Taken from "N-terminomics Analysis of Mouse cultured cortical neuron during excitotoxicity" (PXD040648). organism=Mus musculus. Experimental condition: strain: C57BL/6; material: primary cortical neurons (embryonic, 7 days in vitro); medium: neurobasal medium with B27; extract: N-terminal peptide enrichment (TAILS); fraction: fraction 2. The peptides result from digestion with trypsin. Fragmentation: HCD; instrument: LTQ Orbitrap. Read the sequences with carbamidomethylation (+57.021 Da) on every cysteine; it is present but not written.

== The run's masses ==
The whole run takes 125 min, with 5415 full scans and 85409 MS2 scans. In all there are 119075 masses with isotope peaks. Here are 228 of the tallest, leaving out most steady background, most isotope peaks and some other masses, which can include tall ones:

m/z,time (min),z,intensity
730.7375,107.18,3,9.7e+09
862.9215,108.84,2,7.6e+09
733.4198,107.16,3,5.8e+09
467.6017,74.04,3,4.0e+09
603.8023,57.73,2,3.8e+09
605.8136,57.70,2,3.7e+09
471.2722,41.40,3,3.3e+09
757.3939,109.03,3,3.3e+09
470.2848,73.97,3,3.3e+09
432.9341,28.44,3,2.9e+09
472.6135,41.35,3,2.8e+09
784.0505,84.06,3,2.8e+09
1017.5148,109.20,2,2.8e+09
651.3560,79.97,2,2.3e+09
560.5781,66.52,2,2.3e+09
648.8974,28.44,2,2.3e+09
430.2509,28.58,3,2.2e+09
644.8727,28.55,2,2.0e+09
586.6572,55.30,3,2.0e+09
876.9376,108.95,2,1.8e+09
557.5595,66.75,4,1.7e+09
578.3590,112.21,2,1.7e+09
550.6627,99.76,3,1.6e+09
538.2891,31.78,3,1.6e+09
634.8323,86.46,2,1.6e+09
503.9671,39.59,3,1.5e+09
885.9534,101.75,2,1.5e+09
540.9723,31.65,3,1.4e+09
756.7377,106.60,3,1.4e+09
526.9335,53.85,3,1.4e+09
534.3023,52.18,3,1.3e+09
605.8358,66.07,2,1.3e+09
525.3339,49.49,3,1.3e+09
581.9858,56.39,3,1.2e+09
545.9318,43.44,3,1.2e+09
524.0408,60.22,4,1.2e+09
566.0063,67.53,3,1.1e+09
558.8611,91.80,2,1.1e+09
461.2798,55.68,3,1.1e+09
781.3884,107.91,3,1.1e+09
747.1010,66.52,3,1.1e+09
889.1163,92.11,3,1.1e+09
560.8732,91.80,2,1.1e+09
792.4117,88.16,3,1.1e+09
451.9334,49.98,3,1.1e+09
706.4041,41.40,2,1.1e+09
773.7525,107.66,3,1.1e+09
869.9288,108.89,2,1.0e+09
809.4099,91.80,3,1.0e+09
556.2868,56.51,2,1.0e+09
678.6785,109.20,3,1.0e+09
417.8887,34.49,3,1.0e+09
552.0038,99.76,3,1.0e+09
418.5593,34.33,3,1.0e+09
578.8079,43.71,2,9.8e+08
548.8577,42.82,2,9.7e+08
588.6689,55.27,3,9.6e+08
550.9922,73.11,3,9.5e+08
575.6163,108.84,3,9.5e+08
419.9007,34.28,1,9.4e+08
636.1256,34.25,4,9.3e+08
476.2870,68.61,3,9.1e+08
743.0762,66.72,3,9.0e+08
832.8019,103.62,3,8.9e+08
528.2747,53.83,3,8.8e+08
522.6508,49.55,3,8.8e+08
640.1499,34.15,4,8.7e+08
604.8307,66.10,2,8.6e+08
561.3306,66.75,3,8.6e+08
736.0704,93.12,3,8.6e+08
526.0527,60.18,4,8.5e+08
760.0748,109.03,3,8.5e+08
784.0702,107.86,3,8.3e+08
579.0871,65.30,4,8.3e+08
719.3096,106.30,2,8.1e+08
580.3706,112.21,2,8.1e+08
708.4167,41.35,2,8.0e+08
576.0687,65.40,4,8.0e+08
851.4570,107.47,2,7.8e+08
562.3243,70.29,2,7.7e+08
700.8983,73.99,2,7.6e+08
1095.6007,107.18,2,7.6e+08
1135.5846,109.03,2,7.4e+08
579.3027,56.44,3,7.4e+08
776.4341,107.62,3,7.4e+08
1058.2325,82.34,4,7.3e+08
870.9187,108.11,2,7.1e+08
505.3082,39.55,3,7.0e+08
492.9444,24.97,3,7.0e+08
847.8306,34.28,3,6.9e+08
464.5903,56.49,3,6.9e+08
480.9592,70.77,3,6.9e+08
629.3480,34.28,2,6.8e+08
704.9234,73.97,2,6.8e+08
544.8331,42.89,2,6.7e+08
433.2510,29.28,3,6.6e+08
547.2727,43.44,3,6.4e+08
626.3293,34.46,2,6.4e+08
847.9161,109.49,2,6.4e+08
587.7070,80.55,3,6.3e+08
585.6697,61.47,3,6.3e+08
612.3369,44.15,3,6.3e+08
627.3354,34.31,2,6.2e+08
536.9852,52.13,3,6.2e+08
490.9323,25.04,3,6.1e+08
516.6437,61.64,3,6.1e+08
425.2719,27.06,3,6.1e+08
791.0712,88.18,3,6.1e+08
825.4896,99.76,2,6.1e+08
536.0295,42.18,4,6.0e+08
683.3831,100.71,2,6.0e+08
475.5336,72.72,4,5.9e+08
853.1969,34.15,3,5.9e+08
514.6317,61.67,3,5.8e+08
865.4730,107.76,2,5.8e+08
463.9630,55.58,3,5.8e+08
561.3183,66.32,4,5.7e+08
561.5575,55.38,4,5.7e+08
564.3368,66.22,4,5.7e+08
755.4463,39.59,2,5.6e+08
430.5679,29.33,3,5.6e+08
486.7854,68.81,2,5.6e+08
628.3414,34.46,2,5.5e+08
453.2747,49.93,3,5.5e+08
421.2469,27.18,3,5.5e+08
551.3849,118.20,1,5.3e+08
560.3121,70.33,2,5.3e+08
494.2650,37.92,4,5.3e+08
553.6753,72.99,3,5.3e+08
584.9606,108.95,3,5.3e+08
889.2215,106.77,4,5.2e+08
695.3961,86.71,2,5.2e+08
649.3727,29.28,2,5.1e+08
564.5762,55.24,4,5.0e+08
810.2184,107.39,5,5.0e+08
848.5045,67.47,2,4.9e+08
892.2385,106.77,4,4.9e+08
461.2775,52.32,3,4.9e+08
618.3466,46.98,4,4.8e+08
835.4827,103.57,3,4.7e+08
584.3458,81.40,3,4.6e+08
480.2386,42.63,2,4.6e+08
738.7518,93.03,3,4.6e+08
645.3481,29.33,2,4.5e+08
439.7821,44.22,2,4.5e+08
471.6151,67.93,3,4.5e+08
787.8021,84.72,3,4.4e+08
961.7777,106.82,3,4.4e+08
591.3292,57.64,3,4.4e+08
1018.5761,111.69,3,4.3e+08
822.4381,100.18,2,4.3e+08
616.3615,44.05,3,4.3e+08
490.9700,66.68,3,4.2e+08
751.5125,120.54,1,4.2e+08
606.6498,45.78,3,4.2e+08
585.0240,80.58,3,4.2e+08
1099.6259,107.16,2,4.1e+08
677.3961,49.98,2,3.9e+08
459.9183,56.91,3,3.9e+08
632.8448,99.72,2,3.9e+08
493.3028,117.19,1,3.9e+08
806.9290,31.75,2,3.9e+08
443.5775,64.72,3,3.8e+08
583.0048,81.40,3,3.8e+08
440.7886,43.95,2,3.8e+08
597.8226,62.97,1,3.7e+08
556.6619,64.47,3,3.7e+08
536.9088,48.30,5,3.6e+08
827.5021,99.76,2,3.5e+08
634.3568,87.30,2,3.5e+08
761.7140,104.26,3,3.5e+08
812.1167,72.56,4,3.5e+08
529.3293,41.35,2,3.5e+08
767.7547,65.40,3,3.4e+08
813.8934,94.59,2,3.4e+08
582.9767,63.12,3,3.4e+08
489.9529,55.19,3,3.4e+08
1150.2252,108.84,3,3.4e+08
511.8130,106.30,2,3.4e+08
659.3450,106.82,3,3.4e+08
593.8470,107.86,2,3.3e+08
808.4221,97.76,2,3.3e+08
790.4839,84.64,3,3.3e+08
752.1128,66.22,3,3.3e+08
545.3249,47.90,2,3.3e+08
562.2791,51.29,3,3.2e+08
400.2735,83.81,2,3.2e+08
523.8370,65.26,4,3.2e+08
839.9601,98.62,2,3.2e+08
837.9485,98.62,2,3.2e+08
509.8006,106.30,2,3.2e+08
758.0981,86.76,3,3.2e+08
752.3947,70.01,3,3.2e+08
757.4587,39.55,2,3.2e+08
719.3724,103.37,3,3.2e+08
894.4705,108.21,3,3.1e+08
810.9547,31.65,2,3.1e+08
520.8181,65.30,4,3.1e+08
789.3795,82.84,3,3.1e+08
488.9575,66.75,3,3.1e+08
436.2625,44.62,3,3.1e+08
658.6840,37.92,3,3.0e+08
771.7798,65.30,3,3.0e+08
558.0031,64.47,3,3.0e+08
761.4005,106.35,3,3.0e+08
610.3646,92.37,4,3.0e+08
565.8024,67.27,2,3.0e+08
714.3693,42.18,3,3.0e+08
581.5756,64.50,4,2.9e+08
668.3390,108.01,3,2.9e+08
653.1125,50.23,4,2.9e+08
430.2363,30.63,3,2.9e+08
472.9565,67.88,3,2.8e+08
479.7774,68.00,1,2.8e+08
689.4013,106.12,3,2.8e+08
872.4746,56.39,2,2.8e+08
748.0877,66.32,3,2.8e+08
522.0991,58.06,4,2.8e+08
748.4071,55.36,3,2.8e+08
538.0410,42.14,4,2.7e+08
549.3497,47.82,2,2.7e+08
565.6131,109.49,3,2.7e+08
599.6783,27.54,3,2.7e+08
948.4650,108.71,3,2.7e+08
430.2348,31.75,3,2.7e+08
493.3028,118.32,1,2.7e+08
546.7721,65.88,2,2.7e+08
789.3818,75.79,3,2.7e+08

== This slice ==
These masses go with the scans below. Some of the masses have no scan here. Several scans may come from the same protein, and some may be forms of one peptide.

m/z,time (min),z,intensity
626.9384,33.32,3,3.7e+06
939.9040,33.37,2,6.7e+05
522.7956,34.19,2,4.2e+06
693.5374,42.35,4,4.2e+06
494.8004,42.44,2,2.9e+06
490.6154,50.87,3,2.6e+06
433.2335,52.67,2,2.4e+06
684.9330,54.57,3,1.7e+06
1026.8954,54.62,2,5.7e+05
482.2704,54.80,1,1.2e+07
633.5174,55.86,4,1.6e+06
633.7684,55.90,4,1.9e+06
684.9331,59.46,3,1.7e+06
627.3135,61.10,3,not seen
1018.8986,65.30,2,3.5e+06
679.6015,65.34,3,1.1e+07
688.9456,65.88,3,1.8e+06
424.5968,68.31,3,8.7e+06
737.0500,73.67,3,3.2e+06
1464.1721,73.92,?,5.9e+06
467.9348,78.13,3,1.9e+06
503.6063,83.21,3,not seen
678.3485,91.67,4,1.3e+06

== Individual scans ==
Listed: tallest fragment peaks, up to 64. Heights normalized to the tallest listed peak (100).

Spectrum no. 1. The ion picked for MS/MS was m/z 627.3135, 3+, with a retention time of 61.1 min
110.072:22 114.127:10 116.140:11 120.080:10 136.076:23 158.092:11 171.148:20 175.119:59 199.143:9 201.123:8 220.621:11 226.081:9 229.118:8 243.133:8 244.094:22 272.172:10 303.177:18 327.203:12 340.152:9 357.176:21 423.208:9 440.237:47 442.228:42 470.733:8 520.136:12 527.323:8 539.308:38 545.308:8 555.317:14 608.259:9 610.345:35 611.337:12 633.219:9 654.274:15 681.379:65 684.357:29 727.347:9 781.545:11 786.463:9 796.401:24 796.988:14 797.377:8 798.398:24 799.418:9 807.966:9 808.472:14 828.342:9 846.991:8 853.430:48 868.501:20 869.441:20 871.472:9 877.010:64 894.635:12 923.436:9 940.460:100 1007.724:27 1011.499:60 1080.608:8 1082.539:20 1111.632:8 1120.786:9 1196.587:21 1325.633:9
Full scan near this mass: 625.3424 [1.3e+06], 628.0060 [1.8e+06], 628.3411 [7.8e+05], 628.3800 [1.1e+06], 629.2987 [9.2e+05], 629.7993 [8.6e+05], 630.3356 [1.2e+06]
First choice: no reliable match

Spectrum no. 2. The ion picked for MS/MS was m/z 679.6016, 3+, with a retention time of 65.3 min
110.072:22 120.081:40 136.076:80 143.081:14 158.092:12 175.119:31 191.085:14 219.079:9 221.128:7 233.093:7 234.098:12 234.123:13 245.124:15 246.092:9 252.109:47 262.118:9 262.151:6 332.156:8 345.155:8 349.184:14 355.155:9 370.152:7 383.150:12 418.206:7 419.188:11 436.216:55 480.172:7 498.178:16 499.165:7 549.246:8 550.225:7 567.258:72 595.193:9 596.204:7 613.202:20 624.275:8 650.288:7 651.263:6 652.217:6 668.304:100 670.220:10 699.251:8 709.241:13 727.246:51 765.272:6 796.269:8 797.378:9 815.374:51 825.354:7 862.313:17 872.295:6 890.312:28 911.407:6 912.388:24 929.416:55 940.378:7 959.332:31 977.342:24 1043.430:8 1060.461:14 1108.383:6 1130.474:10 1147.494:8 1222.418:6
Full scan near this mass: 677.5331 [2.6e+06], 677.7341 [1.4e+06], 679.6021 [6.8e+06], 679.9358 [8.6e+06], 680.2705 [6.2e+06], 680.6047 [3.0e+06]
First choice: GGHMDDGGYSMNFTMSSSR 99%
Source protein: RNA-binding motif protein, X chromosome (Rbmx, Q9WV02)
Interpreted peaks:
110.072 22 imm H
120.081 40 imm F
136.076 80 imm Y
143.081 14 ?
158.092 12 y1-NH3
175.119 31 y1
191.085 14 int. SM-CO
219.079 9 int. SM
221.128 7 ?
233.093 7 ?
234.098 12 b3-H2O
234.123 13 int. NF-CO
245.124 15 y2-NH3
246.092 9 int. MN
252.109 47 b3
262.118 9 int. NF
262.151 6 y2
332.156 8 y3-NH3
345.155 8 ?
349.184 14 y3
355.155 9 a4
370.152 7 ?
383.150 12 b4
418.206 7 y4-H2O
419.188 11 y4-NH3
436.216 55 y4
480.172 7 b5-H2O
498.178 16 b5
499.165 7 int. HMDD
549.246 8 y5-H2O
550.225 7 y5-NH3
567.258 72 y5
595.193 9 b6-H2O
596.204 7 ?
613.202 20 b6
624.275 8 ?
650.288 7 y6-H2O
651.263 6 ?
652.217 6 b7-H2O
668.304 100 y6
670.220 10 b7
699.251 8 a8
709.241 13 b8-H2O
727.246 51 b8
765.272 6 ?
796.269 8 ?
797.378 9 ?
815.374 51 y7
825.354 7 ?
862.313 17 a9
872.295 6 b9-H2O
890.312 28 b9
911.407 6 y8-H2O
912.388 24 y8-NH3
929.416 55 y8
940.378 7 ?
959.332 31 b10-H2O
977.342 24 b10
1043.430 8 y9-NH3
1060.461 14 y9
1108.383 6 b11
1130.474 10 y10-NH3
1147.494 8 y10
1222.418 6 b12

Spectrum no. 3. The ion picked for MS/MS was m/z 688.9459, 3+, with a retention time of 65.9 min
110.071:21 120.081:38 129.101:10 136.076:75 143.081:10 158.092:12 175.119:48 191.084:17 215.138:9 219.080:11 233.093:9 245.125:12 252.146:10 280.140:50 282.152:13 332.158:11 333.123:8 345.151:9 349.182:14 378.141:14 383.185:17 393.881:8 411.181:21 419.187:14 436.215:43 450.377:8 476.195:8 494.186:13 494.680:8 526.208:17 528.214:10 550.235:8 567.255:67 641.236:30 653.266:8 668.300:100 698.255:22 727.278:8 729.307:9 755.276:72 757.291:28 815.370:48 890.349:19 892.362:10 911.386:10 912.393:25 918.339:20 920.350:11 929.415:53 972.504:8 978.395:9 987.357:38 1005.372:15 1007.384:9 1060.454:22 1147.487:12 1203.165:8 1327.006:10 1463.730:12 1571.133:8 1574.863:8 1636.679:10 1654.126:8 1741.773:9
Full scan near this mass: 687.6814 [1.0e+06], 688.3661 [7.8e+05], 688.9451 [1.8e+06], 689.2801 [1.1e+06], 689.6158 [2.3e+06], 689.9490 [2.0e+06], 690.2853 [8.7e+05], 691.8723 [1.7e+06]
Compared with scan 2, this peptide measures about 28.03 Da heavier. Recurring here: scan 2's y3, y4, y5, y6, y7, y8, y9 and y10. Shifted by that mass: that scan's b3 to 280.140, b4 to 411.181, b5 to 526.208, b6 to 641.236, b7 to 698.255.
First choice: [Dimethyl]-GGHMDDGGYSMNFTMSSSR 90%
Source protein: RNA-binding motif protein, X chromosome (Rbmx, Q9WV02)
Interpreted peaks:
110.071 21 imm H
120.081 38 imm F
129.101 10 ?
136.076 75 imm Y
143.081 10 b2
158.092 12 y1-NH3
175.119 48 y1
191.084 17 int. SM-CO
215.138 9 ?
219.080 11 int. SM
233.093 9 int. TM
245.125 12 y2-NH3
252.146 10 a3
280.140 50 b3
282.152 13 ?
332.158 11 y3-NH3
333.123 8 int. SMN
345.151 9 ?
349.182 14 y3
378.141 14 b8^2
383.185 17 a4
393.881 8 ?
411.181 21 b4
419.187 14 y4-NH3
436.215 43 y4
450.377 8 ?
476.195 8 ?
494.186 13 b10-H2O^2
494.680 8 ?
526.208 17 b5
528.214 10 ?
550.235 8 ?
567.255 67 y5
641.236 30 b6
653.266 8 ?
668.300 100 y6
698.255 22 b7
727.278 8 a8
729.307 9 ?
755.276 72 b8
757.291 28 ?
815.370 48 y7
890.349 19 a9
892.362 10 ?
911.386 10 ?
912.393 25 y8-NH3
918.339 20 b9
920.350 11 ?
929.415 53 y8
972.504 8 ?
978.395 9 ?
987.357 38 b10-H2O
1005.372 15 b10
1007.384 9 ?
1060.454 22 y9
1147.487 12 y10
1203.165 8 ?
1327.006 10 ?
1463.730 12 ?
1571.133 8 ?
1574.863 8 ?
1636.679 10 ?
1654.126 8 ?
1741.773 9 ?

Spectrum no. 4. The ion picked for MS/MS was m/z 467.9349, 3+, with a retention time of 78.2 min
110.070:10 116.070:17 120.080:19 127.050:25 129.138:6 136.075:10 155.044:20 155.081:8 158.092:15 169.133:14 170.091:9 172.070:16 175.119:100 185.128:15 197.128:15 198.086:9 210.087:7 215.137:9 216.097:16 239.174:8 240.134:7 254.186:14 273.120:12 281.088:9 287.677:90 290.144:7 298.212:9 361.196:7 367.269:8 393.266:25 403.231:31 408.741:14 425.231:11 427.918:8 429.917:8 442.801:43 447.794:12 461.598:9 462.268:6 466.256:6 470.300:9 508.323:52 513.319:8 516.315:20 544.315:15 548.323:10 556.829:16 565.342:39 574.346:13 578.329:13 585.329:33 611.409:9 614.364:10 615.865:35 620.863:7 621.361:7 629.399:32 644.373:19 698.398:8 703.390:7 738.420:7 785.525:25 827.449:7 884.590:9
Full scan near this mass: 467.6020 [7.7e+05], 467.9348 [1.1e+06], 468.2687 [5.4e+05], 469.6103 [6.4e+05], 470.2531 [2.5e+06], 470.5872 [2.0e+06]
First choice: GNTNMVK[Dimethyl]LLLDR 90%
Source protein: Ankyrin-2 (Ank2, Q8C8R3)
Interpreted peaks:
110.070 10 ?
116.070 17 ?
120.080 19 ?
127.050 25 ?
129.138 6 ?
136.075 10 ?
155.044 20 b2-NH3
155.081 8 ?
158.092 15 y1-NH3
169.133 14 ?
170.091 9 ?
172.070 16 b2
175.119 100 y1
185.128 15 ?
197.128 15 ?
198.086 9 int. NT-H2O
210.087 7 ?
215.137 9 ?
216.097 16 int. NT
239.174 8 ?
240.134 7 ?
254.186 14 ?
273.120 12 b3
281.088 9 ?
287.677 90 ?
290.144 7 y2
298.212 9 ?
361.196 7 ?
367.269 8 ?
393.266 25 y6^2
403.231 31 y3
408.741 14 ?
425.231 11 ?
427.918 8 ?
429.917 8 ?
442.801 43 y7^2
447.794 12 ?
461.598 9 ?
462.268 6 ?
466.256 6 ?
470.300 9 ?
508.323 52 y8^2
513.319 8 ?
516.315 20 y4
544.315 15 ?
548.323 10 ?
556.829 16 b10^2
565.342 39 y9^2
574.346 13 ?
578.329 13 ?
585.329 33 ?
611.409 9 ?
614.364 10 ?
615.865 35 y10^2
620.863 7 ?
621.361 7 ?
629.399 32 y5
644.373 19 ?
698.398 8 ?
703.390 7 ?
738.420 7 ?
785.525 25 y6
827.449 7 ?
884.590 9 y7

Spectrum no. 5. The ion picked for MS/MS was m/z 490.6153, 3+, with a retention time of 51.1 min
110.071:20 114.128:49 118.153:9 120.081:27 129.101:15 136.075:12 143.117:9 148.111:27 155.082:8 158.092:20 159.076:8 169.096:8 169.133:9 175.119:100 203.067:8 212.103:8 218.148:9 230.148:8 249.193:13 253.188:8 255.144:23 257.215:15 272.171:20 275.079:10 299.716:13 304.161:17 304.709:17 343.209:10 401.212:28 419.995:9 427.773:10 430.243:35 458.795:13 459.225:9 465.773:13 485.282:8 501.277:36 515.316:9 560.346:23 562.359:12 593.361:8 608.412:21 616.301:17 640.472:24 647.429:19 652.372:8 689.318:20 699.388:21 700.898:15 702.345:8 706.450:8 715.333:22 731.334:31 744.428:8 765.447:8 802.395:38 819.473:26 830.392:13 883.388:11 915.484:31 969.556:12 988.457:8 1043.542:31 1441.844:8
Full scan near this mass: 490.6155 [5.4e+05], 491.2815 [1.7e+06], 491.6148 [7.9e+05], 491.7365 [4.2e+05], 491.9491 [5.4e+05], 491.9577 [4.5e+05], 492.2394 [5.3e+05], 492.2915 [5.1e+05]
First choice: [Dimethyl]-LK[Dimethyl]NITLDDASAPR 90%
Source protein: Cold shock domain-containing protein E1 (Csde1, Q91W50)
Interpreted peaks:
110.071 20 ?
114.128 49 a1
118.153 9 ?
120.081 27 ?
129.101 15 ?
136.075 12 ?
143.117 9 ?
148.111 27 ?
155.082 8 ?
158.092 20 y1-NH3
159.076 8 ?
169.096 8 ?
169.133 9 ?
175.119 100 y1
203.067 8 ?
212.103 8 ?
218.148 9 ?
230.148 8 ?
249.193 13 ?
253.188 8 ?
255.144 23 y2-NH3
257.215 15 ?
272.171 20 y2
275.079 10 ?
299.716 13 ?
304.161 17 ?
304.709 17 b5-H2O^2
343.209 10 y3
401.212 28 ?
419.995 9 ?
427.773 10 b7^2
430.243 35 y4
458.795 13 ?
459.225 9 ?
465.773 13 ?
485.282 8 b8^2
501.277 36 y5
515.316 9 ?
560.346 23 ?
562.359 12 ?
593.361 8 ?
608.412 21 b5-H2O
616.301 17 y6
640.472 24 ?
647.429 19 ?
652.372 8 ?
689.318 20 ?
699.388 21 ?
700.898 15 ?
702.345 8 ?
706.450 8 ?
715.333 22 ?
731.334 31 y7
744.428 8 ?
765.447 8 ?
802.395 38 ?
819.473 26 ?
830.392 13 ?
883.388 11 ?
915.484 31 ?
969.556 12 b8
988.457 8 ?
1043.542 31 ?
1441.844 8 ?

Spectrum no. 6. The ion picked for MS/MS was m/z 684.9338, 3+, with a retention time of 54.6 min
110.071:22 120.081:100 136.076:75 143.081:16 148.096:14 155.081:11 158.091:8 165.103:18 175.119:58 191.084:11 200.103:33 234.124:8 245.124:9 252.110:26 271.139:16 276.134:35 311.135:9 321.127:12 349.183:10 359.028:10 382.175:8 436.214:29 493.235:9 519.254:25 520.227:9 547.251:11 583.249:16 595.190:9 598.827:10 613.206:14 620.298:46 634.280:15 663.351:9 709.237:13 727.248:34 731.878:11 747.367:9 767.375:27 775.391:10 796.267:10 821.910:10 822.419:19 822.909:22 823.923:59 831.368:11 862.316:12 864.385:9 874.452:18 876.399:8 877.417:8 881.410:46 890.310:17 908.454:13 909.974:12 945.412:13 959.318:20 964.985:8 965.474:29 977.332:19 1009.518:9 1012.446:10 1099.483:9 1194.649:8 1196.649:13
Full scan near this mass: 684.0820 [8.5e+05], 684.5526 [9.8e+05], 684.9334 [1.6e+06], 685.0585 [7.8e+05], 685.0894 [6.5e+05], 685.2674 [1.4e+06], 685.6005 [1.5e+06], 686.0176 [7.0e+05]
Compared with scan 2, this peptide measures about 16.00 Da heavier. Recurring here: that scan's b3, b6, b8, b9, b10, y1, y3 and y4. Moved by the same mass: scan 2's y5 to 583.249, y7 to 831.368, y8 to 945.412.
First choice: GGHMDDGGYSMNFTM[Oxidation]SSSR 99%
Source protein: RNA-binding motif protein, X chromosome (Rbmx, Q9WV02)
Interpreted peaks:
110.071 22 imm H
120.081 100 imm F
136.076 75 imm Y
143.081 16 ?
148.096 14 ?
155.081 11 ?
158.091 8 y1-NH3
165.103 18 ?
175.119 58 y1
191.084 11 ?
200.103 33 ?
234.124 8 ?
245.124 9 y2-NH3
252.110 26 b3
271.139 16 ?
276.134 35 ?
311.135 9 ?
321.127 12 ?
349.183 10 y3
359.028 10 ?
382.175 8 ?
436.214 29 y4
493.235 9 ?
519.254 25 y5-CH4SO
520.227 9 ?
547.251 11 ?
583.249 16 y5
595.190 9 b6-H2O
598.827 10 ?
613.206 14 b6
620.298 46 y6-CH4SO
634.280 15 ?
663.351 9 ?
709.237 13 b8-H2O
727.248 34 b8
731.878 11 ?
747.367 9 ?
767.375 27 ?
775.391 10 ?
796.267 10 ?
821.910 10 ?
822.419 19 ?
822.909 22 ?
823.923 59 ?
831.368 11 y7
862.316 12 a9
864.385 9 ?
874.452 18 ?
876.399 8 ?
877.417 8 ?
881.410 46 y8-CH4SO
890.310 17 b9
908.454 13 ?
909.974 12 ?
945.412 13 y8
959.318 20 b10-H2O
964.985 8 ?
965.474 29 ?
977.332 19 b10
1009.518 9 ?
1012.446 10 y9-CH4SO
1099.483 9 y10-CH4SO
1194.649 8 ?
1196.649 13 ?

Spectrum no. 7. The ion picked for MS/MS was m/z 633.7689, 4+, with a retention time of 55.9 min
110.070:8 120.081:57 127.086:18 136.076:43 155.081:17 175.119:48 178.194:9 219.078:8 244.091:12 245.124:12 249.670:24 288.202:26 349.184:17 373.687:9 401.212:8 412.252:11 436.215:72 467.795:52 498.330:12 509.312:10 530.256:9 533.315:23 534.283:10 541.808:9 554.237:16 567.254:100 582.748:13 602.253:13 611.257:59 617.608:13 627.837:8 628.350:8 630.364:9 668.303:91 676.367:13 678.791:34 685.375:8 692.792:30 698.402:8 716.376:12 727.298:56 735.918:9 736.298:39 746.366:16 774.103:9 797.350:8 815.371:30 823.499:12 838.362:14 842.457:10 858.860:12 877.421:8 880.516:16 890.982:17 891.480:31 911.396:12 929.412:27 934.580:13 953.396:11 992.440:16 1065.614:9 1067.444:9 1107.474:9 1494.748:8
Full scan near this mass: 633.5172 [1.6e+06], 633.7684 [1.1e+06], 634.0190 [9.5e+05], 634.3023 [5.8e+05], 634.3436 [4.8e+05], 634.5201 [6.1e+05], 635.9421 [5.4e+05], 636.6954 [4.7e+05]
First choice: GPPSRGGHMDDGGYSMNFTMSSSR at M+1 99%
Source protein: RNA-binding motif protein, X chromosome (Rbmx, Q9WV02)
Interpreted peaks:
110.070 8 imm H
120.081 57 imm F
127.086 18 a2
136.076 43 imm Y
155.081 17 b2
175.119 48 y1
178.194 9 ?
219.078 8 int. SM
244.091 12 ?
245.124 12 y2-NH3
249.670 24 ?
288.202 26 ?
349.184 17 y3
373.687 9 b8^2
401.212 8 ?
412.252 11 ?
436.215 72 y4
467.795 52 ?
498.330 12 ?
509.312 10 ?
530.256 9 ?
533.315 23 ?
534.283 10 b6-H2O
541.808 9 ?
554.237 16 b11^2
567.254 100 y5
582.748 13 b12^2
602.253 13 b13-H2O^2
611.257 59 b13^2
617.608 13 ?
627.837 8 ?
628.350 8 ?
630.364 9 ?
668.303 91 y6
676.367 13 ?
678.791 34 ?
685.375 8 ?
692.792 30 b14^2
698.402 8 ?
716.376 12 ?
727.298 56 b15-H2O^2
735.918 9 ?
736.298 39 b15^2
746.366 16 b8
774.103 9 ?
797.350 8 y7-H2O
815.371 30 y7
823.499 12 ?
838.362 14 ?
842.457 10 ?
858.860 12 b17^2
877.421 8 b9
880.516 16 ?
890.982 17 ?
891.480 31 ?
911.396 12 y8-H2O
929.412 27 y8
934.580 13 ?
953.396 11 ?
992.440 16 b10
1065.614 9 ?
1067.444 9 ?
1107.474 9 b11
1494.748 8 ?

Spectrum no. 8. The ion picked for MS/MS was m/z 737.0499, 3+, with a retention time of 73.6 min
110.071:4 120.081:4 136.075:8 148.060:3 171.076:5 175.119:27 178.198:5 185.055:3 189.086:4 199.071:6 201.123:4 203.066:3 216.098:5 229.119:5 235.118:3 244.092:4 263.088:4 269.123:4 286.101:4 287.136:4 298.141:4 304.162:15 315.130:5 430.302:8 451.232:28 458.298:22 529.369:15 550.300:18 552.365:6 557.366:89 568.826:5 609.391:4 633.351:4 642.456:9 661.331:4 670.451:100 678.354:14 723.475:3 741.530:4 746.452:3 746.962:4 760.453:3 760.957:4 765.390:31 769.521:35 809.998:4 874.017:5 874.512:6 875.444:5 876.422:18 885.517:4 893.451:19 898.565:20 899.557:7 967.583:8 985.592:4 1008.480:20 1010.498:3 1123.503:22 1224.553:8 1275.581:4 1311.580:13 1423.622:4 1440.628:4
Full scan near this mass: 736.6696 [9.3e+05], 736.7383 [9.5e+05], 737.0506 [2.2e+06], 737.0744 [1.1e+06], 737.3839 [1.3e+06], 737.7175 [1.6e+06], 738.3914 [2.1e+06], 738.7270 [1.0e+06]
First choice: K[Dimethyl]TSLVIVESTDDQSQVFER 85%
Source protein: Ankyrin-2 (Ank2, Q8C8R3)
Interpreted peaks:
110.071 4 ?
120.081 4 imm F
136.075 8 ?
148.060 3 ?
171.076 5 int. TS-H2O
175.119 27 y1
178.198 5 ?
185.055 3 ?
189.086 4 int. TS
199.071 6 ?
201.123 4 int. SL
203.066 3 ?
216.098 5 int. QS
229.119 5 int. VE
235.118 3 ?
244.092 4 int. DQ
263.088 4 ?
269.123 4 ?
286.101 4 ?
287.136 4 y2-NH3
298.141 4 ?
304.162 15 y2
315.130 5 ?
430.302 8 a4
451.232 28 y3
458.298 22 b4
529.369 15 a5
550.300 18 y4
552.365 6 ?
557.366 89 b5
568.826 5 ?
609.391 4 ?
633.351 4 ?
642.456 9 a6
661.331 4 y5-NH3
670.451 100 b6
678.354 14 y5
723.475 3 ?
741.530 4 ?
746.452 3 ?
746.962 4 ?
760.453 3 ?
760.957 4 ?
765.390 31 y6
769.521 35 b7
809.998 4 ?
874.017 5 ?
874.512 6 ?
875.444 5 y7-H2O
876.422 18 y15^2
885.517 4 ?
893.451 19 y7
898.565 20 b8
899.557 7 ?
967.583 8 b9-H2O
985.592 4 b9
1008.480 20 y8
1010.498 3 ?
1123.503 22 y9
1224.553 8 y10
1275.581 4 ?
1311.580 13 y11
1423.622 4 ?
1440.628 4 y12

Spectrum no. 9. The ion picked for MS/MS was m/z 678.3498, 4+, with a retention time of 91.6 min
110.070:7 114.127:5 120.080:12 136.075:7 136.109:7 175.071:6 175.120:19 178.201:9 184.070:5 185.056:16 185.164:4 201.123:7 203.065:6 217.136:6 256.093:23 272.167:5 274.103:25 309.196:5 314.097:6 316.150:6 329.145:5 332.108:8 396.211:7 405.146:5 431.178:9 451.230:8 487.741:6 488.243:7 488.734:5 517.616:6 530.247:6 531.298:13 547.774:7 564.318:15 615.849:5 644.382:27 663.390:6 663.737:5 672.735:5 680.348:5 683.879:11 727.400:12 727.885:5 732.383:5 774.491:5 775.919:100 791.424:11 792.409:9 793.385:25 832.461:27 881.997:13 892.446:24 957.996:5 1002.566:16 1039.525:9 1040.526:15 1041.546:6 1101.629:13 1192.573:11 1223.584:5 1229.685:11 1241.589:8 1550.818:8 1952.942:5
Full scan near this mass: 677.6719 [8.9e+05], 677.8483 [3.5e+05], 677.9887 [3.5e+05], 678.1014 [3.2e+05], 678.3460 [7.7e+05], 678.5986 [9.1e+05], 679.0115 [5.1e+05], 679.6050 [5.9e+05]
First choice: DSAMIDDTVVIPSHQVSALAK[Methyl]E[Methyl]AER 35%; DSAMIDDTVVIPSHQVSALAK[Methyl]EAE[Methyl]R 35%; DSAMIDDTVVIPSHQVSALAKE[Methyl]AE[Methyl]R 15%
Positional isomers that this scan does not fully resolve.
Source protein: Ankyrin-2 (Ank2, Q8C8R3)
Interpreted peaks for the leading candidate:
110.070 7 imm H
114.127 5 ?
120.080 12 ?
136.075 7 ?
136.109 7 ?
175.071 6 a2
175.120 19 y1
178.201 9 ?
184.070 5 ?
185.056 16 b2-H2O
185.164 4 ?
201.123 7 int. TV
203.065 6 b2
217.136 6 ?
256.093 23 b3-H2O
272.167 5 ?
274.103 25 b3
309.196 5 ?
314.097 6 int. DDT-H2O
316.150 6 int. DTV
329.145 5 ?
332.108 8 int. DDT
396.211 7 ?
405.146 5 b4
431.178 9 int. DDTV
451.230 8 ?
487.741 6 ?
488.243 7 ?
488.734 5 ?
517.616 6 y14^3
530.247 6 ?
531.298 13 ?
547.774 7 ?
564.318 15 ?
615.849 5 ?
644.382 27 ?
663.390 6 ?
663.737 5 ?
672.735 5 ?
680.348 5 ?
683.879 11 y12^2
727.400 12 y13^2
727.885 5 ?
732.383 5 ?
774.491 5 ?
775.919 100 y14^2
791.424 11 ?
792.409 9 ?
793.385 25 ?
832.461 27 y15^2
881.997 13 y16^2
892.446 24 ?
957.996 5 ?
1002.566 16 y9
1039.525 9 ?
1040.526 15 ?
1041.546 6 ?
1101.629 13 y10
1192.573 11 ?
1223.584 5 ?
1229.685 11 y11
1241.589 8 ?
1550.818 8 y14
1952.942 5 ?

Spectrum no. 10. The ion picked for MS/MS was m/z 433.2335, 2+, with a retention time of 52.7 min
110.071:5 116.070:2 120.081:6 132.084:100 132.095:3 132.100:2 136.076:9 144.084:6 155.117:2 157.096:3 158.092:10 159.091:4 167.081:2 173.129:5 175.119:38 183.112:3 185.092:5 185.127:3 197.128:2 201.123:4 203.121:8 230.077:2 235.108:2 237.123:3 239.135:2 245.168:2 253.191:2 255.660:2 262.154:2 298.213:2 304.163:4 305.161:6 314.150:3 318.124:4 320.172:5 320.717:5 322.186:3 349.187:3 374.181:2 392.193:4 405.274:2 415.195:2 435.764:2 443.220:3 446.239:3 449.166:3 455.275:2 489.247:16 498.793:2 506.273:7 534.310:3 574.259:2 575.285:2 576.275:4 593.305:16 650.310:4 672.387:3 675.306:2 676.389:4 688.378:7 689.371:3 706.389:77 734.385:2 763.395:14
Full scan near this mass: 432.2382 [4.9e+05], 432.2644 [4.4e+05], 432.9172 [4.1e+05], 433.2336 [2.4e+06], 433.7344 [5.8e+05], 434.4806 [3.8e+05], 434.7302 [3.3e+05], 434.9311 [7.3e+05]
First choice: [Dimethyl]-MISPSFR 45%; [Dimethyl]-MLSPSFR 45%
These differ only by I and L, which have the same mass.
Source protein: Retinoic acid receptor gamma (Rarg, P18911) (or a close relative)
Interpreted peaks for the leading candidate:
110.071 5 ?
116.070 2 ?
120.081 6 imm F
132.084 100 a1
132.095 3 ?
132.100 2 ?
136.076 9 ?
144.084 6 ?
155.117 2 ?
157.096 3 int. SP-CO
158.092 10 y1-NH3
159.091 4 ?
167.081 2 int. SP-H2O
173.129 5 int. IS-CO
175.119 38 y1
183.112 3 int. IS-H2O
185.092 5 int. SP
185.127 3 ?
197.128 2 ?
201.123 4 int. IS
203.121 8 ?
230.077 2 ?
235.108 2 int. SF
237.123 3 ?
239.135 2 ?
245.168 2 a2
253.191 2 ?
255.660 2 ?
262.154 2 ?
298.213 2 ?
304.163 4 ?
305.161 6 y2-NH3
314.150 3 ?
318.124 4 ?
320.172 5 ?
320.717 5 ?
322.186 3 y2
349.187 3 ?
374.181 2 ?
392.193 4 y3-NH3
405.274 2 ?
415.195 2 ?
435.764 2 ?
443.220 3 ?
446.239 3 ?
449.166 3 ?
455.275 2 ?
489.247 16 y4-NH3
498.793 2 ?
506.273 7 y4
534.310 3 ?
574.259 2 ?
575.285 2 ?
576.275 4 y5-NH3
593.305 16 y5
650.310 4 ?
672.387 3 ?
675.306 2 ?
676.389 4 ?
688.378 7 y6-H2O
689.371 3 ?
706.389 77 y6
734.385 2 ?
763.395 14 ?

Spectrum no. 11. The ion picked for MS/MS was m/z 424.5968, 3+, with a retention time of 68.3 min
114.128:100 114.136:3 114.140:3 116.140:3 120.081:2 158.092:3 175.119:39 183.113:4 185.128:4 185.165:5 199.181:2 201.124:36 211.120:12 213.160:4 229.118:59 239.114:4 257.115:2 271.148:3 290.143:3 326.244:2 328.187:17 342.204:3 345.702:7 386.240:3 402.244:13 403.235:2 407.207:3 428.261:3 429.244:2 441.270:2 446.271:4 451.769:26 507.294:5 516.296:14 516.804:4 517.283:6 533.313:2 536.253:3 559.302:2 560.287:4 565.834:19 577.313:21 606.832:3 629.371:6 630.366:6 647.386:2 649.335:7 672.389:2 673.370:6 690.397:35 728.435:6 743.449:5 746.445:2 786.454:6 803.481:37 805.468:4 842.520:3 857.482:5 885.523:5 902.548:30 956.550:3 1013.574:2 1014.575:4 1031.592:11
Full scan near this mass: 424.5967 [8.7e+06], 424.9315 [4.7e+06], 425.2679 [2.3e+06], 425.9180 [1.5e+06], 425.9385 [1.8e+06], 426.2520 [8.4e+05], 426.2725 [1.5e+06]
First choice: [Dimethyl]-IVEVLLMK[Dimethyl]DR 90%
Source protein: RNA-binding motif protein, X chromosome (Rbmx, Q9WV02)
Interpreted peaks:
114.128 100 a1
114.136 3 ?
114.140 3 ?
116.140 3 ?
120.081 2 ?
158.092 3 y1-NH3
175.119 39 y1
183.113 4 ?
185.128 4 ?
185.165 5 int. VL-CO
199.181 2 ?
201.124 36 int. VE-CO
211.120 12 ?
213.160 4 int. VL
229.118 59 int. VE
239.114 4 ?
257.115 2 ?
271.148 3 ?
290.143 3 y2
326.244 2 int. VLL
328.187 17 int. VEV
342.204 3 int. EVL
345.702 7 y5^2
386.240 3 ?
402.244 13 y6^2
403.235 2 ?
407.207 3 ?
428.261 3 y3-H2O
429.244 2 y3-NH3
441.270 2 int. VEVL
446.271 4 y3
451.769 26 ?
507.294 5 y8-H2O^2
516.296 14 y8^2
516.804 4 ?
517.283 6 ?
533.313 2 ?
536.253 3 ?
559.302 2 y4-H2O
560.287 4 y4-NH3
565.834 19 y9^2
577.313 21 y4
606.832 3 ?
629.371 6 ?
630.366 6 ?
647.386 2 ?
649.335 7 ?
672.389 2 y5-H2O
673.370 6 y5-NH3
690.397 35 y5
728.435 6 ?
743.449 5 ?
746.445 2 ?
786.454 6 y6-NH3
803.481 37 y6
805.468 4 ?
842.520 3 ?
857.482 5 ?
885.523 5 y7-NH3
902.548 30 y7
956.550 3 ?
1013.574 2 y8-H2O
1014.575 4 y8-NH3
1031.592 11 y8

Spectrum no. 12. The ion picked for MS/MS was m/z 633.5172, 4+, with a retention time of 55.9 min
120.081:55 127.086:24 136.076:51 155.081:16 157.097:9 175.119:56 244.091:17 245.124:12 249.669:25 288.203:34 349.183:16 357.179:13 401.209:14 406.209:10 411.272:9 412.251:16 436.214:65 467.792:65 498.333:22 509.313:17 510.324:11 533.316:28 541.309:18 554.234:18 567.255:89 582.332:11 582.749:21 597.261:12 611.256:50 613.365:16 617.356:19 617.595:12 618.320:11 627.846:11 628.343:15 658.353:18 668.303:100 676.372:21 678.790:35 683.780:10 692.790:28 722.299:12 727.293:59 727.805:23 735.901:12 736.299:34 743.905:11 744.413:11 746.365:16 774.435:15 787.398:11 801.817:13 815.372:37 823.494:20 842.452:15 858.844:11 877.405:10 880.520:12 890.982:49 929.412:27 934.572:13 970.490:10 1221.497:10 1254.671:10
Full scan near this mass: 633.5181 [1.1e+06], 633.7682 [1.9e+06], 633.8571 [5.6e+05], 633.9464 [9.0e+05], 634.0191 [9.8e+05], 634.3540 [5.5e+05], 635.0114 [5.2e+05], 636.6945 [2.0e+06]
Compared with scan 2, this peptide measures about 494.26 Da heavier. Shared peaks include that scan's y1, y3, y4, y5, y6, y7 and y8. Moved by the same mass: scan 2's b3 to 746.365 (b8 here), b4 to 877.405 (b9 here), b8 to 1221.497 (b13 here).
First choice: GPPSRGGHMDDGGYSMNFTMSSSR 99%
Source protein: RNA-binding motif protein, X chromosome (Rbmx, Q9WV02)
Interpreted peaks:
120.081 55 imm F
127.086 24 a2
136.076 51 imm Y
155.081 16 b2
157.097 9 ?
175.119 56 y1
244.091 17 ?
245.124 12 y2-NH3
249.669 25 ?
288.203 34 ?
349.183 16 y3
357.179 13 ?
401.209 14 ?
406.209 10 ?
411.272 9 ?
412.251 16 ?
436.214 65 y4
467.792 65 ?
498.333 22 ?
509.313 17 ?
510.324 11 ?
533.316 28 ?
541.309 18 ?
554.234 18 b11^2
567.255 89 y5
582.332 11 ?
582.749 21 b12^2
597.261 12 ?
611.256 50 b13^2
613.365 16 ?
617.356 19 ?
617.595 12 ?
618.320 11 ?
627.846 11 ?
628.343 15 ?
658.353 18 ?
668.303 100 y6
676.372 21 ?
678.790 35 ?
683.780 10 b14-H2O^2
692.790 28 b14^2
722.299 12 ?
727.293 59 b15-H2O^2
727.805 23 ?
735.901 12 ?
736.299 34 b15^2
743.905 11 ?
744.413 11 ?
746.365 16 b8
774.435 15 ?
787.398 11 ?
801.817 13 b16^2
815.372 37 y7
823.494 20 ?
842.452 15 ?
858.844 11 b17^2
877.405 10 b9
880.520 12 ?
890.982 49 ?
929.412 27 y8
934.572 13 ?
970.490 10 ?
1221.497 10 b13
1254.671 10 ?

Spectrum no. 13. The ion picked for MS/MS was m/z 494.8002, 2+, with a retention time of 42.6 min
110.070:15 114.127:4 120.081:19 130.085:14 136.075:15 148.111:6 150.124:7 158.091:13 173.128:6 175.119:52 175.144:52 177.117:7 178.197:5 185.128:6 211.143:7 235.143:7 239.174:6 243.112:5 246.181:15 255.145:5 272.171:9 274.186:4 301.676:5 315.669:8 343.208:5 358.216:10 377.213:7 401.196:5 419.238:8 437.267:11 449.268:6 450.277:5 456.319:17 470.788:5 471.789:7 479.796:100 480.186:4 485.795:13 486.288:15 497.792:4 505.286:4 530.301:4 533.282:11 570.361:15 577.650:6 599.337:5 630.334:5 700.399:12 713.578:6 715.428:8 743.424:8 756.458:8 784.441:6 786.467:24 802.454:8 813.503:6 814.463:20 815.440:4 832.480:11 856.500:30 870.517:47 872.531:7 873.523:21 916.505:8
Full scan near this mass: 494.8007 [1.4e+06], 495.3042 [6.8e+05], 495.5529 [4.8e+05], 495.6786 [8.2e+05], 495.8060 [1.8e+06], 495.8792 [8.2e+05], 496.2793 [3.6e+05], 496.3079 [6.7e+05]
First choice: [Dimethyl]-FRSNLPAK[Dimethyl] 40%; [Dimethyl]-FRSNPLAK[Dimethyl] 20%
The peaks leave doubt about the order of one residue pair.
Source protein: Large ribosomal subunit protein eL33 (Rpl35a, O55142), if the peptide is right
Interpreted peaks for the leading candidate:
110.070 15 ?
114.127 4 ?
120.081 19 imm F
130.085 14 ?
136.075 15 ?
148.111 6 a1
150.124 7 ?
158.091 13 ?
173.128 6 ?
175.119 52 ?
175.144 52 y1
177.117 7 ?
178.197 5 ?
185.128 6 ?
211.143 7 ?
235.143 7 ?
239.174 6 ?
243.112 5 ?
246.181 15 y2
255.145 5 ?
272.171 9 ?
274.186 4 ?
301.676 5 ?
315.669 8 ?
343.208 5 ?
358.216 10 ?
377.213 7 ?
401.196 5 ?
419.238 8 b3
437.267 11 ?
449.268 6 ?
450.277 5 ?
456.319 17 y4
470.788 5 ?
471.789 7 ?
479.796 100 ?
480.186 4 ?
485.795 13 p-H2O^2
486.288 15 p-NH3^2
497.792 4 ?
505.286 4 a4
530.301 4 ?
533.282 11 b4
570.361 15 y5
577.650 6 ?
599.337 5 ?
630.334 5 ?
700.399 12 ?
713.578 6 ?
715.428 8 a6
743.424 8 b6
756.458 8 ?
784.441 6 ?
786.467 24 a7
802.454 8 ?
813.503 6 y7
814.463 20 b7
815.440 4 ?
832.480 11 ?
856.500 30 ?
870.517 47 ?
872.531 7 ?
873.523 21 ?
916.505 8 ?

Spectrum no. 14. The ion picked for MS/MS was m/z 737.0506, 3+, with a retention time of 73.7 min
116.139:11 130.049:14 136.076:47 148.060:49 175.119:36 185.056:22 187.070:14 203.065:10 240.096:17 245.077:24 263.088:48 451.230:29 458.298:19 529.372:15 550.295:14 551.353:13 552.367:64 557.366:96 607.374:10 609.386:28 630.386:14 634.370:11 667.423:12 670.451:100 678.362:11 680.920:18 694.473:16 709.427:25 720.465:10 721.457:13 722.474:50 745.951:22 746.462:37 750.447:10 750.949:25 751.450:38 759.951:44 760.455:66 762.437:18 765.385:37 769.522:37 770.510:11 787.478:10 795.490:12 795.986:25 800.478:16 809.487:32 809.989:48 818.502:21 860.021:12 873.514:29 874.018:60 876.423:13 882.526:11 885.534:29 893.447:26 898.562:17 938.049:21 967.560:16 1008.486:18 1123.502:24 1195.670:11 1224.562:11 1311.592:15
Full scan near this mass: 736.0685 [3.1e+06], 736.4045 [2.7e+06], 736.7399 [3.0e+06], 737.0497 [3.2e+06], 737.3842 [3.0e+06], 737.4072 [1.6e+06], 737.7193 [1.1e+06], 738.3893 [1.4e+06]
Same precursor as scan 8 and at about the same time. Recurring here: that scan's y5, y6, y7, y8, y9, y10, y11 and y15^2.
First choice: K[Dimethyl]TSLVIVESTDDQSQVFER 85%
Source protein: Ankyrin-2 (Ank2, Q8C8R3)
Interpreted peaks:
116.139 11 ?
130.049 14 ?
136.076 47 ?
148.060 49 ?
175.119 36 y1
185.056 22 ?
187.070 14 ?
203.065 10 ?
240.096 17 ?
245.077 24 ?
263.088 48 ?
451.230 29 y3
458.298 19 b4
529.372 15 a5
550.295 14 y4
551.353 13 ?
552.367 64 ?
557.366 96 b5
607.374 10 ?
609.386 28 ?
630.386 14 ?
634.370 11 ?
667.423 12 ?
670.451 100 b6
678.362 11 y5
680.920 18 ?
694.473 16 ?
709.427 25 ?
720.465 10 ?
721.457 13 ?
722.474 50 ?
745.951 22 ?
746.462 37 ?
750.447 10 ?
750.949 25 ?
751.450 38 ?
759.951 44 ?
760.455 66 ?
762.437 18 ?
765.385 37 y6
769.522 37 b7
770.510 11 ?
787.478 10 ?
795.490 12 ?
795.986 25 ?
800.478 16 ?
809.487 32 ?
809.989 48 ?
818.502 21 ?
860.021 12 ?
873.514 29 ?
874.018 60 ?
876.423 13 y15^2
882.526 11 ?
885.534 29 ?
893.447 26 y7
898.562 17 b8
938.049 21 ?
967.560 16 ?
1008.486 18 y8
1123.502 24 y9
1195.670 11 ?
1224.562 11 y10
1311.592 15 y11

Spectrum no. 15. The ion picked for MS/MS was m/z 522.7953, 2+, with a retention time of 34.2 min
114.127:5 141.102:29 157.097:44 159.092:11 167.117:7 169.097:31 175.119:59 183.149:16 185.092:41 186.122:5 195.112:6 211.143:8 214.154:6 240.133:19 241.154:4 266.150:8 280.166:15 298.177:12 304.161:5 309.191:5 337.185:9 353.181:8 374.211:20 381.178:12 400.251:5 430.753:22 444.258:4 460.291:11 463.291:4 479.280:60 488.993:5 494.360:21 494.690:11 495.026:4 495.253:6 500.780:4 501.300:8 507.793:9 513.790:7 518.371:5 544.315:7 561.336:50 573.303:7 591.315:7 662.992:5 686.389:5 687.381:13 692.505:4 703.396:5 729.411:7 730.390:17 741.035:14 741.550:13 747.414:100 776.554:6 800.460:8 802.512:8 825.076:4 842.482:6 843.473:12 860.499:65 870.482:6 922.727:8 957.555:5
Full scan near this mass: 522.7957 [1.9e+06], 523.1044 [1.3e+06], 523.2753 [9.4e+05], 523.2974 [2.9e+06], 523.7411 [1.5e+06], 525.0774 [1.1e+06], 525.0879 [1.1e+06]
First choice: SPLWTK[Dimethyl]ER 90%
Source protein: Neuronal cell adhesion molecule (Nrcam, Q810U4)
Interpreted peaks:
114.127 5 ?
141.102 29 ?
157.097 44 a2
159.092 11 imm W
167.117 7 ?
169.097 31 ?
175.119 59 y1
183.149 16 int. PL-CO
185.092 41 b2
186.122 5 ?
195.112 6 ?
211.143 8 int. PL
214.154 6 ?
240.133 19 ?
241.154 4 ?
266.150 8 ?
280.166 15 b3-H2O
298.177 12 b3
304.161 5 y2
309.191 5 ?
337.185 9 ?
353.181 8 ?
374.211 20 y5^2
381.178 12 ?
400.251 5 ?
430.753 22 y6^2
444.258 4 int. WTK[Dimethyl]
460.291 11 y3
463.291 4 ?
479.280 60 y7^2
488.993 5 ?
494.360 21 ?
494.690 11 ?
495.026 4 ?
495.253 6 ?
500.780 4 ?
501.300 8 ?
507.793 9 ?
513.790 7 p-H2O^2
518.371 5 ?
544.315 7 y4-NH3
561.336 50 y4
573.303 7 int. WTK[Dimethyl]E
591.315 7 ?
662.992 5 ?
686.389 5 ?
687.381 13 ?
692.505 4 ?
703.396 5 ?
729.411 7 y5-H2O
730.390 17 y5-NH3
741.035 14 ?
741.550 13 ?
747.414 100 y5
776.554 6 ?
800.460 8 ?
802.512 8 ?
825.076 4 ?
842.482 6 y6-H2O
843.473 12 y6-NH3
860.499 65 y6
870.482 6 ?
922.727 8 ?
957.555 5 y7

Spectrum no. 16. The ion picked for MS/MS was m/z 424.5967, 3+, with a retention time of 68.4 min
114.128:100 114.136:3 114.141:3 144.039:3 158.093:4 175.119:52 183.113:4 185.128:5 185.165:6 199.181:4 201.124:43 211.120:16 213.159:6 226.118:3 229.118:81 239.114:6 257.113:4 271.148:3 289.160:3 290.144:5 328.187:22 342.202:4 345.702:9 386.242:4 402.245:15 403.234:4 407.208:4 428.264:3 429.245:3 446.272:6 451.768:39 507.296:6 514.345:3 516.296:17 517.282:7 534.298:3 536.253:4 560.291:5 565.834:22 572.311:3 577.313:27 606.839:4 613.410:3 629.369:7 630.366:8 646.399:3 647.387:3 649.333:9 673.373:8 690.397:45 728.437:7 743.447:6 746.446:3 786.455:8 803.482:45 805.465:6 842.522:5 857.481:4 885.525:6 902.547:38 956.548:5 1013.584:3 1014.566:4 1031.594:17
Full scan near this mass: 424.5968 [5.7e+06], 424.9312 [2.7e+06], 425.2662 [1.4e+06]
The same precursor as scan 11 and at about the same time. Recurring here: scan 11's y5, y5^2, y6, y6^2, y7, y8, y8^2 and y9^2.
First choice: [Dimethyl]-IVEVLLMK[Dimethyl]DR 90%
Source protein: RNA-binding motif protein, X chromosome (Rbmx, Q9WV02)
Interpreted peaks:
114.128 100 a1
114.136 3 ?
114.141 3 ?
144.039 3 ?
158.093 4 y1-NH3
175.119 52 y1
183.113 4 ?
185.128 5 ?
185.165 6 int. VL-CO
199.181 4 ?
201.124 43 int. VE-CO
211.120 16 ?
213.159 6 int. VL
226.118 3 ?
229.118 81 int. VE
239.114 6 ?
257.113 4 ?
271.148 3 ?
289.160 3 y4^2
290.144 5 y2
328.187 22 int. VEV
342.202 4 int. EVL
345.702 9 y5^2
386.242 4 ?
402.245 15 y6^2
403.234 4 ?
407.208 4 ?
428.264 3 y3-H2O
429.245 3 y3-NH3
446.272 6 y3
451.768 39 ?
507.296 6 y8-H2O^2
514.345 3 int. LLMK[Dimethyl]
516.296 17 y8^2
517.282 7 ?
534.298 3 ?
536.253 4 ?
560.291 5 y4-NH3
565.834 22 y9^2
572.311 3 ?
577.313 27 y4
606.839 4 ?
613.410 3 ?
629.369 7 ?
630.366 8 ?
646.399 3 ?
647.387 3 ?
649.333 9 ?
673.373 8 y5-NH3
690.397 45 y5
728.437 7 ?
743.447 6 ?
746.446 3 ?
786.455 8 y6-NH3
803.482 45 y6
805.465 6 ?
842.522 5 ?
857.481 4 ?
885.525 6 y7-NH3
902.547 38 y7
956.548 5 ?
1013.584 3 y8-H2O
1014.566 4 y8-NH3
1031.594 17 y8

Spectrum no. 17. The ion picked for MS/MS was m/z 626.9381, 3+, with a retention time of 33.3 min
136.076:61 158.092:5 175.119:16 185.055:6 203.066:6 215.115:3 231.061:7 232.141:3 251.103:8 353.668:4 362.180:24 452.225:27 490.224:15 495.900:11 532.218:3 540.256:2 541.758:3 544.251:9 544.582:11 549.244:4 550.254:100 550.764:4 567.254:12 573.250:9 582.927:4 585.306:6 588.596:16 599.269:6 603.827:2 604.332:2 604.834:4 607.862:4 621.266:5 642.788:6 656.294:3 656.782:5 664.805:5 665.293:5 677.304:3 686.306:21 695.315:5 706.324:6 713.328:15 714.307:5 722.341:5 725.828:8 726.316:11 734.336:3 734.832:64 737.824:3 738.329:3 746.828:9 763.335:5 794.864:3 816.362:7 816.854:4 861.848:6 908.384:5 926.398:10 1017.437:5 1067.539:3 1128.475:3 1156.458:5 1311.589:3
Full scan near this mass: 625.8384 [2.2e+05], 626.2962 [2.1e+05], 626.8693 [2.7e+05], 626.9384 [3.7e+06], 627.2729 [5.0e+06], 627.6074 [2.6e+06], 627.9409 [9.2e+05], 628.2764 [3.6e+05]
First choice: DDYPSRGYSDRDGYGR 90%
Source protein: RNA-binding motif protein, X chromosome (Rbmx, Q9WV02)
Interpreted peaks:
136.076 61 imm Y
158.092 5 y1-NH3
175.119 16 y1
185.055 6 ?
203.066 6 a2
215.115 3 y2-NH3
231.061 7 b2
232.141 3 y2
251.103 8 int. YS
353.668 4 y6-NH3^2
362.180 24 y6^2
452.225 27 y4
490.224 15 ?
495.900 11 y13^3
532.218 3 ?
540.256 2 ?
541.758 3 ?
544.251 9 ?
544.582 11 ?
549.244 4 y5-H2O
550.254 100 y14^3
550.764 4 ?
567.254 12 y5
573.250 9 y10^2
582.927 4 ?
585.306 6 ?
588.596 16 y15^3
599.269 6 ?
603.827 2 ?
604.332 2 ?
604.834 4 ?
607.862 4 ?
621.266 5 p-NH3^3
642.788 6 y11-NH3^2
656.294 3 ?
656.782 5 b11^2
664.805 5 ?
665.293 5 ?
677.304 3 ?
686.306 21 y12-NH3^2
695.315 5 ?
706.324 6 y6-NH3
713.328 15 ?
714.307 5 ?
722.341 5 ?
725.828 8 ?
726.316 11 ?
734.336 3 y13-H2O^2
734.832 64 y13-NH3^2
737.824 3 ?
738.329 3 ?
746.828 9 ?
763.335 5 ?
794.864 3 ?
816.362 7 y14-NH3^2
816.854 4 ?
861.848 6 ?
908.384 5 y8-NH3
926.398 10 ?
1017.437 5 ?
1067.539 3 ?
1128.475 3 y10-NH3
1156.458 5 b10
1311.589 3 ?

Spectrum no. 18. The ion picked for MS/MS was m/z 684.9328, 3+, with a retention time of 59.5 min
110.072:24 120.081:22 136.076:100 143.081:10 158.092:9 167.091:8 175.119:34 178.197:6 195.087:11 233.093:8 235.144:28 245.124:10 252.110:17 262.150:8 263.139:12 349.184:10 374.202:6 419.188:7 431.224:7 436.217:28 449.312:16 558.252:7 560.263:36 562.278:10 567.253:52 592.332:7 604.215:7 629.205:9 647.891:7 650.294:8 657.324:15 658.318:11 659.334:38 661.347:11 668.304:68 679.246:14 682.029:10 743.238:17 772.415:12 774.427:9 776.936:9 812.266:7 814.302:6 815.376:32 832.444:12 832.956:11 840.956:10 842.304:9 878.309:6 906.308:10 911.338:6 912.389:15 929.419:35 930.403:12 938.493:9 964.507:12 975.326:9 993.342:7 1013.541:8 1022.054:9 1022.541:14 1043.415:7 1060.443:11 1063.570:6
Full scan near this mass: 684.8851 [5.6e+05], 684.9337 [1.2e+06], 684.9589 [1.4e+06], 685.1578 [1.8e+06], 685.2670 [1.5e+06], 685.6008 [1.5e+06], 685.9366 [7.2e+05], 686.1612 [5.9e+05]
Same precursor as scan 6, but 5 min later. A modification may sit on another residue here, which would move the fragments between the two sites. The peaks in common include scan 6's b3, y1, y3 and y4.
First choice: GGHM[Oxidation]DDGGYSMNFTMSSSR 99%
Source protein: RNA-binding motif protein, X chromosome (Rbmx, Q9WV02)
Interpreted peaks:
110.072 24 imm H
120.081 22 imm F
136.076 100 imm Y
143.081 10 ?
158.092 9 y1-NH3
167.091 8 ?
175.119 34 y1
178.197 6 ?
195.087 11 int. GH
233.093 8 ?
235.144 28 ?
245.124 10 y2-NH3
252.110 17 b3
262.150 8 y2
263.139 12 ?
349.184 10 y3
374.202 6 ?
419.188 7 y4-NH3
431.224 7 ?
436.217 28 y4
449.312 16 ?
558.252 7 ?
560.263 36 ?
562.278 10 ?
567.253 52 y5
592.332 7 ?
604.215 7 ?
629.205 9 b6
647.891 7 ?
650.294 8 y6-H2O
657.324 15 ?
658.318 11 ?
659.334 38 ?
661.347 11 ?
668.304 68 y6
679.246 14 b8-CH4SO
682.029 10 ?
743.238 17 b8
772.415 12 ?
774.427 9 ?
776.936 9 ?
812.266 7 ?
814.302 6 ?
815.376 32 y7
832.444 12 ?
832.956 11 ?
840.956 10 ?
842.304 9 b9-CH4SO
878.309 6 a9
906.308 10 b9
911.338 6 ?
912.389 15 y8-NH3
929.419 35 y8
930.403 12 ?
938.493 9 ?
964.507 12 ?
975.326 9 b10-H2O
993.342 7 b10
1013.541 8 ?
1022.054 9 ?
1022.541 14 ?
1043.415 7 ?
1060.443 11 y9
1063.570 6 ?

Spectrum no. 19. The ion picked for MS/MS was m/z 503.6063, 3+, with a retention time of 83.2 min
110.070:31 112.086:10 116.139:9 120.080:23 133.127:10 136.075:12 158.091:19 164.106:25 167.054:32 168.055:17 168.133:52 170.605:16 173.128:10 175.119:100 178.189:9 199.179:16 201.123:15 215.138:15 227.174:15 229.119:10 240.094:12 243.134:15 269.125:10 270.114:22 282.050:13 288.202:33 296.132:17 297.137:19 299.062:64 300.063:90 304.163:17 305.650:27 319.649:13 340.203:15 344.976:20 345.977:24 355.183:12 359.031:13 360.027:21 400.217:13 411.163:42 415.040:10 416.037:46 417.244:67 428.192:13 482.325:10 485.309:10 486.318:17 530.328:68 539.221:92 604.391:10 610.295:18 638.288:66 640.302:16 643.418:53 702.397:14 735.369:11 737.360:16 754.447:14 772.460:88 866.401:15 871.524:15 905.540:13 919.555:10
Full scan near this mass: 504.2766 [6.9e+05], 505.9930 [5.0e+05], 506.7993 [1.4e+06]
First choice: none found

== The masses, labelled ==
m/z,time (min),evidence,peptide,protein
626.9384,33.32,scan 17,DDYPSRGYSDRDGYGR,Rbmx
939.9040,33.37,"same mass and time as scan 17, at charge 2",DDYPSRGYSDRDGYGR,Rbmx
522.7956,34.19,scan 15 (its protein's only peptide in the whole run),SPLWTK[Dimethyl]ER,Nrcam (rests on one peptide)
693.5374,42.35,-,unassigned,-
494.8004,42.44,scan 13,[Dimethyl]-FRSNLPAK[Dimethyl] (only a guess),"Rpl35a, if the peptide is right"
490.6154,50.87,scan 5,[Dimethyl]-LK[Dimethyl]NITLDDASAPR,Csde1
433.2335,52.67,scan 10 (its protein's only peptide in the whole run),[Dimethyl]-MISPSFR (I or L uncertain),Rarg (or a close relative) (rests on one peptide)
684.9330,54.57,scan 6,GGHMDDGGYSMNFTM[Oxidation]SSSR,Rbmx
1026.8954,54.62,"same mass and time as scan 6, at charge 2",GGHMDDGGYSMNFTM[Oxidation]SSSR,Rbmx
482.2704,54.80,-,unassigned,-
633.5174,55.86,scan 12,GPPSRGGHMDDGGYSMNFTMSSSR,Rbmx
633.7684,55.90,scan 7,GPPSRGGHMDDGGYSMNFTMSSSR at M+1,Rbmx
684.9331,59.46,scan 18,GGHM[Oxidation]DDGGYSMNFTMSSSR,Rbmx
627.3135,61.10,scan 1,unassigned,-
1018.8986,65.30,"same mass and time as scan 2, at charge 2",GGHMDDGGYSMNFTMSSSR,Rbmx
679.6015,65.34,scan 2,GGHMDDGGYSMNFTMSSSR,Rbmx
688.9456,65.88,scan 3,[Dimethyl]-GGHMDDGGYSMNFTMSSSR,Rbmx
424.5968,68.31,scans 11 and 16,[Dimethyl]-IVEVLLMK[Dimethyl]DR,Rbmx
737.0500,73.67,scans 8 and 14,K[Dimethyl]TSLVIVESTDDQSQVFER,Ank2
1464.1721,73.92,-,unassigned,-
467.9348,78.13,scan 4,GNTNMVK[Dimethyl]LLLDR,Ank2
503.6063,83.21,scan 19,unassigned,-
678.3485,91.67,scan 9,DSAMIDDTVVIPSHQVSALAK[Methyl]E[Methyl]AER (site uncertain),Ank2

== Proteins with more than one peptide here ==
- Scans 2, 3, 6, 7, 11, 12, 16, 17 and 18: 4 peptides of RNA-binding motif protein, X chromosome (Rbmx, Q9WV02). These scans cover residues 34-43, 121-144 and 253-268 of its 391 residues.
- Scans 4, 8, 9 and 14: 3 peptides of Ankyrin-2 (Ank2, Q8C8R3). These scans cover residues 277-288, 918-942 and 3784-3802 of its 3898 residues.